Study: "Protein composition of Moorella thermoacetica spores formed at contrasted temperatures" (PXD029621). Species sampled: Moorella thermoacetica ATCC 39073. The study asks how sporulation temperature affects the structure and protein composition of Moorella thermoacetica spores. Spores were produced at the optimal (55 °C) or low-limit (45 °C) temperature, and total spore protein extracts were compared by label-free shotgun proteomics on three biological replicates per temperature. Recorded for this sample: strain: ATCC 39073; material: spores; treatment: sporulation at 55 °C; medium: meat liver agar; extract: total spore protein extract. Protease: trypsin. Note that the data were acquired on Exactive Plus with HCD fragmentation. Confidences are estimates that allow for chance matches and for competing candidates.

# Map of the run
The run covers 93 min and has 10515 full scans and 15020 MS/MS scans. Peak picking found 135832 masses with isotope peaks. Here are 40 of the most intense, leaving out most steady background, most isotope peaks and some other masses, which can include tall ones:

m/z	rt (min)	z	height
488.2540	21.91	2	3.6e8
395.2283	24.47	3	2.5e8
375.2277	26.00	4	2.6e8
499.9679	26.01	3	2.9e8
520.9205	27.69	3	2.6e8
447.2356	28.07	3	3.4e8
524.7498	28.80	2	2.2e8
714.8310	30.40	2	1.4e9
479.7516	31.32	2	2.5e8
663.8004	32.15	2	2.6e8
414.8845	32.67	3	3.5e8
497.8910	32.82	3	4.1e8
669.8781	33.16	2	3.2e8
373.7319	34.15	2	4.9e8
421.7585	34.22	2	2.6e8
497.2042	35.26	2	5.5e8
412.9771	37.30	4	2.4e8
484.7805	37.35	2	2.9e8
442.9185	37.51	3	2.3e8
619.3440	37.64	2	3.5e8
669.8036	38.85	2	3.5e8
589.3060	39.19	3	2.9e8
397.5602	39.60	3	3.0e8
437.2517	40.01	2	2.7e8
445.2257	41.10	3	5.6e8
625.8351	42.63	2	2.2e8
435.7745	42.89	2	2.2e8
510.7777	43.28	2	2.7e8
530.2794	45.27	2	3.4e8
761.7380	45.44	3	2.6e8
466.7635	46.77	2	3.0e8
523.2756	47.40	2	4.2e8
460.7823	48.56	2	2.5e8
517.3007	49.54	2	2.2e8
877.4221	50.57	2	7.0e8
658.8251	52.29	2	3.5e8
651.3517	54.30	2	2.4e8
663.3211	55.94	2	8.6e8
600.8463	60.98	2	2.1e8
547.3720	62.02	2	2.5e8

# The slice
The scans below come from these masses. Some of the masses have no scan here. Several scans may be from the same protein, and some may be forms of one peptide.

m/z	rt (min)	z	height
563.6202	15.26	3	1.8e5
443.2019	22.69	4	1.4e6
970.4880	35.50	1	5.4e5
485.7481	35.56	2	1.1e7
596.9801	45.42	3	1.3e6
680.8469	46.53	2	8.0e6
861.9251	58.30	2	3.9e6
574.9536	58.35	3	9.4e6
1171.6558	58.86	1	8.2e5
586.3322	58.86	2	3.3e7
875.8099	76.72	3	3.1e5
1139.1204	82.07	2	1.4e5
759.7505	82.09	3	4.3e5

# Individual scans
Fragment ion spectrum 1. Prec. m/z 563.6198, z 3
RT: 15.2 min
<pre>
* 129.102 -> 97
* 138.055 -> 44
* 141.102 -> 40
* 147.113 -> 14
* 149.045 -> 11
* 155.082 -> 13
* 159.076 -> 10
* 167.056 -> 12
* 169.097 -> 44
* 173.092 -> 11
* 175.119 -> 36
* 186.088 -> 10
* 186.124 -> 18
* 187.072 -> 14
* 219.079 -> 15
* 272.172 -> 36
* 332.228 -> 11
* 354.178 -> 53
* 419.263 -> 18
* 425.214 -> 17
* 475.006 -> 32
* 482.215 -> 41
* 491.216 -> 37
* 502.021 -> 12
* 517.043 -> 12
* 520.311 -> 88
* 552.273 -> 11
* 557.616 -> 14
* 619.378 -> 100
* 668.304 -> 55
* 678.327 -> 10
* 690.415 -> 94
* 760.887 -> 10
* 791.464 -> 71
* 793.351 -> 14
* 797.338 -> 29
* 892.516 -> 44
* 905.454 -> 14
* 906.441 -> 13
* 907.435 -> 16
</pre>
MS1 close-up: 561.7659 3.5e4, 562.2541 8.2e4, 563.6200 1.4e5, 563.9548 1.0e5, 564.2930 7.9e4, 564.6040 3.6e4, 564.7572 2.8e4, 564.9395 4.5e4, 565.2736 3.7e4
Peptide call: PAGQAGGEETTAVTSGKK
Reliability: confident
Assigned peaks: {"y1-H2O+": 129.102, "a2+": 141.102, "y1+": 147.113, "int(TA-H2O)": 155.082, "int(GE-CO)": 159.076, "b2+": 169.097, "int(TA)": 173.092, "int(GQ)": 186.088, "int(GK)": 186.124, "int(GE)": 187.072, "y3+": 332.228, "b4+": 354.178, "y4+": 419.263, "b5+": 425.214, "y5+": 520.311, "precursor-H2O+++": 557.616, "y6+": 619.378, "b8+": 668.304, "y7+": 690.415, "y16++": 760.887, "y8+": 791.464, "b9+": 797.338, "y9+": 892.516}

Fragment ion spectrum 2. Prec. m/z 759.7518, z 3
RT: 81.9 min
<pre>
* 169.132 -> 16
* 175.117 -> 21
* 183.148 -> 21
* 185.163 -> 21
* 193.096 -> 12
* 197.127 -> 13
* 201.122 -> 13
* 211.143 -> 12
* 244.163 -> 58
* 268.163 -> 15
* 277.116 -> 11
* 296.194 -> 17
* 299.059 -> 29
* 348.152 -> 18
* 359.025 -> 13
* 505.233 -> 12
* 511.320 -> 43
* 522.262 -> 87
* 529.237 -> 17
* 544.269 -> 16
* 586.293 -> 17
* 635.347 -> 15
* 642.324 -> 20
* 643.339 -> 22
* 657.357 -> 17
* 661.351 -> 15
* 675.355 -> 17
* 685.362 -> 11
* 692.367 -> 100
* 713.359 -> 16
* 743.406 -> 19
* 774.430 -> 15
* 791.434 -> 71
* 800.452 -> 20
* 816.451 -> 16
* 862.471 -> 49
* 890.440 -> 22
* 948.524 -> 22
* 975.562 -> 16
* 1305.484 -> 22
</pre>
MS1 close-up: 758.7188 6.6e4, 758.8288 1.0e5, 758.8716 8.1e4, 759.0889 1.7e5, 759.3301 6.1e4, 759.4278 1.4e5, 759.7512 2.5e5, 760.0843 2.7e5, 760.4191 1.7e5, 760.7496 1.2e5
Peptide call: VTIFEALPVAGGM[+15.9949]LAVGIPSYR
Reliability: fairly confident
Assigned peaks: {"int(PV-CO)": 169.132, "y1+": 175.117, "int(LP-CO)": 183.148, "int(PV)": 197.127, "b2+": 201.122, "int(LP)": 211.143, "int(PVA)": 268.163, "int(FE)": 277.116, "b3-H2O+": 296.194, "int(FEA)": 348.152, "y4-NH3+": 505.233, "y4+": 522.262, "int(PVAGGM[+15.9949])": 529.237, "y5+": 635.347, "b6-H2O+": 643.339, "b6+": 661.351, "y6+": 692.367, "b7+": 774.430, "y7+": 791.434, "y8+": 862.471, "y9+": 975.562}

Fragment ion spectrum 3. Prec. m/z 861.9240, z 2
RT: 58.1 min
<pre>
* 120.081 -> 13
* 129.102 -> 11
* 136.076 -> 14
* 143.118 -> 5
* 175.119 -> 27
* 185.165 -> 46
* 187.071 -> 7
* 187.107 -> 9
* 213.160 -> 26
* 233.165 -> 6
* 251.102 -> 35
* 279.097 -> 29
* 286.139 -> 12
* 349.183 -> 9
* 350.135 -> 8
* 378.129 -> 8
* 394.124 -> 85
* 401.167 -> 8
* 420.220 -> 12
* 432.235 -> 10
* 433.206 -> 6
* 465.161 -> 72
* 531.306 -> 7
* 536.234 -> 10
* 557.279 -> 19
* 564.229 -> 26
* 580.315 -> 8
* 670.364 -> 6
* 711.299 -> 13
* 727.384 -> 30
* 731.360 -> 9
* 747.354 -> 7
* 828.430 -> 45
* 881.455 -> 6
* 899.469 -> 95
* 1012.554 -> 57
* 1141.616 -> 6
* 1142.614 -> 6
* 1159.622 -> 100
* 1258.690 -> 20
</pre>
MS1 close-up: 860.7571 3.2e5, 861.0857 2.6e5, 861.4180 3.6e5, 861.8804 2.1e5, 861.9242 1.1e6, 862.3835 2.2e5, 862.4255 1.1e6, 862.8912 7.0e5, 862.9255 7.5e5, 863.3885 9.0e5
Peptide call: DYDAVFIATGLHASSR
Reliability: confident
Assigned peaks: {"imm. F": 120.081, "imm. Y": 136.076, "y1+": 175.119, "int(DA)": 187.071, "a2+": 251.102, "b2+": 279.097, "int(DAV)": 286.139, "y3+": 349.183, "int(YDA)": 350.135, "b3+": 394.124, "y4+": 420.220, "int(DAVF)": 433.206, "b4+": 465.161, "a5+": 536.234, "y5+": 557.279, "b5+": 564.229, "y11++": 580.315, "y6+": 670.364, "b6+": 711.299, "y7+": 727.384, "b14++": 731.360, "y8+": 828.430, "y9-H2O+": 881.455, "y9+": 899.469, "y10+": 1012.554, "y11-H2O+": 1141.616, "y11-H2O+ isotope": 1142.614, "y11+": 1159.622, "y12+": 1258.690}

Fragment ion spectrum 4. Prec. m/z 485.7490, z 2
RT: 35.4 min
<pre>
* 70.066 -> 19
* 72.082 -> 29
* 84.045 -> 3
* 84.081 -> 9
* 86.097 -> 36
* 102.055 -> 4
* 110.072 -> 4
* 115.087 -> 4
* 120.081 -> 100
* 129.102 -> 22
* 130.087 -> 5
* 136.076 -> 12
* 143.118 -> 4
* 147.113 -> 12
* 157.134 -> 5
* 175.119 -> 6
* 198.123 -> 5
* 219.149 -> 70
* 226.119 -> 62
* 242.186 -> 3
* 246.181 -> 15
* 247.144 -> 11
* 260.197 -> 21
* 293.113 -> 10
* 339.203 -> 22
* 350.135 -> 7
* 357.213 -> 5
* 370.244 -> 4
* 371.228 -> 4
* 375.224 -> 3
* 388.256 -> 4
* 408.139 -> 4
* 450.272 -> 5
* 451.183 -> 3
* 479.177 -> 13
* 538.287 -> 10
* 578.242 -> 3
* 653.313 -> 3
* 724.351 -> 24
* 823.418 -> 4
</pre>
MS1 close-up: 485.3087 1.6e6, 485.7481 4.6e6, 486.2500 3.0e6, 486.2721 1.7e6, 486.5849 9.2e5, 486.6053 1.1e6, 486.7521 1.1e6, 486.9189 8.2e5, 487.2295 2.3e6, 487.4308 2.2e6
Peptide call: FVADYEVK
Reliability: confident
Assigned peaks: {"imm. V": 72.082, "imm. E-H2O": 84.045, "imm. K-NH3": 84.081, "imm. E": 102.055, "imm. F": 120.081, "y1-H2O+": 129.102, "y1-NH3+": 130.087, "imm. Y": 136.076, "y1+": 147.113, "a2+": 219.149, "y2+": 246.181, "b2+": 247.144, "int(YE)": 293.113, "int(ADY)": 350.135, "y3-H2O+": 357.213, "y3+": 375.224, "int(DYE)": 408.139, "int(ADYE)": 479.177, "y4+": 538.287, "y5+": 653.313, "y6+": 724.351, "y7+": 823.418}

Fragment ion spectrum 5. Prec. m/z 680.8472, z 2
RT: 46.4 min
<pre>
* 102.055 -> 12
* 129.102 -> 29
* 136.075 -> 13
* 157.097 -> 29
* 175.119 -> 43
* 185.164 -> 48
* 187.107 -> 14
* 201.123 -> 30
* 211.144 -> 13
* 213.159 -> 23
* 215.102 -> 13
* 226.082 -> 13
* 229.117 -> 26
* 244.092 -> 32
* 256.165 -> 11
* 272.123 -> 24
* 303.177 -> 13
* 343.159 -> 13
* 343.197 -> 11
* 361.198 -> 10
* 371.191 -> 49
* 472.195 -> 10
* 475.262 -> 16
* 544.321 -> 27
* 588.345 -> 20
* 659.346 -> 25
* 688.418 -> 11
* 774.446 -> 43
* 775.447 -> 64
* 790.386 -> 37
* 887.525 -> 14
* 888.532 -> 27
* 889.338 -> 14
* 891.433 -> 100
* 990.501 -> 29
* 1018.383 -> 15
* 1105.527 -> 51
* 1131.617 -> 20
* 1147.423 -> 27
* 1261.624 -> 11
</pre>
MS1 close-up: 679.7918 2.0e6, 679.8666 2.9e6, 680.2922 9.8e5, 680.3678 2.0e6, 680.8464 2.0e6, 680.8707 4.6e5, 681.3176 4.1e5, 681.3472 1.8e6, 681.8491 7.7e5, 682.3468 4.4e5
Peptide call: VGVDVTMDQLQR
Reliability: confident
Assigned peaks: {"a2+": 129.102, "b2+": 157.097, "y1+": 175.119, "int(VD-CO)": 187.107, "int(VT)": 201.123, "int(VD)": 215.102, "int(DQ)": 244.092, "b3+": 256.165, "int(GVD)": 272.123, "y2+": 303.177, "a4+": 343.197, "b4+": 371.191, "y4+": 544.321, "y5+": 659.346, "y6+": 790.386, "y7+": 891.433, "y8+": 990.501, "y9+": 1105.527, "y11+": 1261.624}
Looks chimeric with: VENEISVLATQR, 2+, precursor 679.87. Ions: b2+ 229.117, b3+ 343.159, y4+ 475.262, y5+ 588.345, y7+ 774.446, y8+ 887.525

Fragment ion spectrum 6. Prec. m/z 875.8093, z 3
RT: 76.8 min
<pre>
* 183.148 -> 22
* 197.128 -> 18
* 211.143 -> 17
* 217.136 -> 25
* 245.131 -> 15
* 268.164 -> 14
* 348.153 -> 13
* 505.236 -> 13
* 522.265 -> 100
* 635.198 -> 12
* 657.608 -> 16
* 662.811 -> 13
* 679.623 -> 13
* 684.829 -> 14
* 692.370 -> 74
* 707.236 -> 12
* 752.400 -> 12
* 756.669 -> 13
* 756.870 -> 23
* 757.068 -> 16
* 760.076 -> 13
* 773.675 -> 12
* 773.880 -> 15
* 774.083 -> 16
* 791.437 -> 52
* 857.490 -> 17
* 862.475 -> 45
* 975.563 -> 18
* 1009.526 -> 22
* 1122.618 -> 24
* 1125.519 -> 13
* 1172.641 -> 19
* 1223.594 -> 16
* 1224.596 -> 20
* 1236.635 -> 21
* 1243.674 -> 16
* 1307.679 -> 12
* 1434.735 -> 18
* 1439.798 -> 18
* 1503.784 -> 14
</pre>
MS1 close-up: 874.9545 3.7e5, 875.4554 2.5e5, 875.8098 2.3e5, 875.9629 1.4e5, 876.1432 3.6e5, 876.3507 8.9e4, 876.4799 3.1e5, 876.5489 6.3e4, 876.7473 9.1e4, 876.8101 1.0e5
Against scan 2, this peptide measures about 348.17 Da heavier. The peaks in common include that scan's y4+, y6+, y7+, y8+ and y9+. Moved by the same mass: that scan's b6+ to 1009.526 (b9+ here), b7+ to 1122.618 (b10+ here).
Peptide call: GYKVTIFEALPVAGGM[+15.9949]LAVGIPSYR
Reliability: fairly confident
Assigned peaks: {"int(LP-CO)": 183.148, "int(PV)": 197.128, "int(LP)": 211.143, "int(PVA)": 268.164, "int(FEA)": 348.153, "y4-NH3+": 505.236, "y4+": 522.265, "y6+": 692.370, "b15++": 752.400, "y7+": 791.437, "y8+": 862.475, "y9+": 975.563, "b9+": 1009.526, "b10+": 1122.618, "y12-CH4SO+": 1172.641, "y12+": 1236.635, "y13-CH4SO+": 1243.674, "y13+": 1307.679, "y15-CH4SO+": 1439.798, "y15+": 1503.784}

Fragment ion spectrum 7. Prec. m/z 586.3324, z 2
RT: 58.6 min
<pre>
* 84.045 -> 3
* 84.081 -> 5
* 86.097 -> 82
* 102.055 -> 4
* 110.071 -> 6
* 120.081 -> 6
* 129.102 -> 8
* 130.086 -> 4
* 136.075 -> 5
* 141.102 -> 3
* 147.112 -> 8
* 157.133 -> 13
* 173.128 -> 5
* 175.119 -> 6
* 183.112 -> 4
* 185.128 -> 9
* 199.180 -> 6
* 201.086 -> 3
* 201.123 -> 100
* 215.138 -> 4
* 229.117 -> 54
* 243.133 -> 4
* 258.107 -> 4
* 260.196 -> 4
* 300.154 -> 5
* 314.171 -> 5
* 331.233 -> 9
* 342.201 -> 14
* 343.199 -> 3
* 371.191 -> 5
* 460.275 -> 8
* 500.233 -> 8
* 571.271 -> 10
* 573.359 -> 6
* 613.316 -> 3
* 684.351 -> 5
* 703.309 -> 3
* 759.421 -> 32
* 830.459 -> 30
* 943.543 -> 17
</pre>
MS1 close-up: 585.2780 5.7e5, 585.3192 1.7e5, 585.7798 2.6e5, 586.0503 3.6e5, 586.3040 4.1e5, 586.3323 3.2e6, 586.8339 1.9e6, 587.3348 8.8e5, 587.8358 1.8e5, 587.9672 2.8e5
Peptide call: DILAGEIEAIK
Reliability: confident
Assigned peaks: {"imm. E-H2O": 84.045, "imm. K-NH3": 84.081, "imm. L/I": 86.097, "imm. E": 102.055, "y1-H2O+": 129.102, "y1-NH3+": 130.086, "y1+": 147.112, "int(LA-CO)": 157.133, "int(LA)": 185.128, "int(EA)": 201.086, "a2+": 201.123, "int(EI-CO)": 215.138, "b2+": 229.117, "int(EI)": 243.133, "int(AGE)": 258.107, "y2+": 260.196, "int(GEI)": 300.154, "int(IEA)": 314.171, "y3+": 331.233, "b3+": 342.201, "int(LAGE)": 371.191, "y4+": 460.275, "y5+": 573.359, "y7+": 759.421, "y8+": 830.459, "y9+": 943.543}

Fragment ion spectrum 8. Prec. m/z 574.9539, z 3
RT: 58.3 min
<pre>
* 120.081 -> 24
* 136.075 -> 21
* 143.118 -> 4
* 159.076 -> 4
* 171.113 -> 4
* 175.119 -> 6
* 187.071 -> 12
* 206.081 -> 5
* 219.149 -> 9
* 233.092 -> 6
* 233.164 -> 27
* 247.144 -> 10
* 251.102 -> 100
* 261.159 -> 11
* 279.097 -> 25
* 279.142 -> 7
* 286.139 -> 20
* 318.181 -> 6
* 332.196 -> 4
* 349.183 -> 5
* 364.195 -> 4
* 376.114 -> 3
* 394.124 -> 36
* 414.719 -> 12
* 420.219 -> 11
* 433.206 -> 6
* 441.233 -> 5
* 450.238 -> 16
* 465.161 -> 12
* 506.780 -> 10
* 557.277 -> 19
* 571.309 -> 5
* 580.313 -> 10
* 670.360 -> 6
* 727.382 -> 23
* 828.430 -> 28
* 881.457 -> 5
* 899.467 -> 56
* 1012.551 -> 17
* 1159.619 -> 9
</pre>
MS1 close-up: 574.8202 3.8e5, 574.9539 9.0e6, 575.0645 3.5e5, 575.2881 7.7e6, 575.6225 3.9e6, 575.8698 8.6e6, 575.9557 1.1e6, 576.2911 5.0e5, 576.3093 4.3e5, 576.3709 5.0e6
The same neutral mass as scan 3, in a different charge state and at about the same time. Shared peaks include that scan's y5+, y6+, y7+, y8+, y9+, y10+, y11+ and y11++.
Peptide call: DYDAVFIATGLHASSR
Reliability: confident
Assigned peaks: {"imm. F": 120.081, "imm. Y": 136.075, "int(AV-CO)": 143.118, "int(TG)": 159.076, "int(AV)": 171.113, "y1+": 175.119, "int(DA)": 187.071, "int(VF-CO)": 219.149, "int(FI-CO)": 233.164, "int(VF)": 247.144, "a2+": 251.102, "int(FI)": 261.159, "b2+": 279.097, "y5++": 279.142, "int(DAV)": 286.139, "int(AVF)": 318.181, "int(FIA)": 332.196, "y3+": 349.183, "y7++": 364.195, "b3-H2O+": 376.114, "b3+": 394.124, "y8++": 414.719, "y4+": 420.219, "int(DAVF)": 433.206, "y9-H2O++": 441.233, "y9++": 450.238, "b4+": 465.161, "y10++": 506.780, "y5+": 557.277, "y11-H2O++": 571.309, "y11++": 580.313, "y6+": 670.360, "y7+": 727.382, "y8+": 828.430, "y9-H2O+": 881.457, "y9+": 899.467, "y10+": 1012.551, "y11+": 1159.619}

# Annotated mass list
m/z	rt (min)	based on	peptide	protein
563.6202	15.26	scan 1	PAGQAGGEETTAVTSGKK	fdhB
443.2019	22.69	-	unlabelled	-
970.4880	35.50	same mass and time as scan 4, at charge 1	FVADYEVK	fdhB
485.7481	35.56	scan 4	FVADYEVK	fdhB
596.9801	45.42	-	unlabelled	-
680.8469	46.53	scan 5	VGVDVTMDQLQR	fdhB
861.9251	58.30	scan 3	DYDAVFIATGLHASSR	fdhB
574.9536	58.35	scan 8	DYDAVFIATGLHASSR	fdhB
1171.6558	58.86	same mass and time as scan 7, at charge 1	DILAGEIEAIK	fdhB
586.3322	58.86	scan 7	DILAGEIEAIK	fdhB
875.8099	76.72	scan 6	GYKVTIFEALPVAGGM[+15.9949]LAVGIPSYR	fdhB
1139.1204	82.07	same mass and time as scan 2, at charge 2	VTIFEALPVAGGM[+15.9949]LAVGIPSYR	fdhB
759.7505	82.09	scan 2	VTIFEALPVAGGM[+15.9949]LAVGIPSYR	fdhB

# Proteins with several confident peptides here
- Scans 1, 2, 3, 4, 5, 6, 7 and 8: 7 peptides of NADP(+)-dependent formate dehydrogenase subunit beta (fdhB, P77907). These scans cover residues 265-272, 292-309, 330-354, 358-368 and 380-407 of its 707 residues.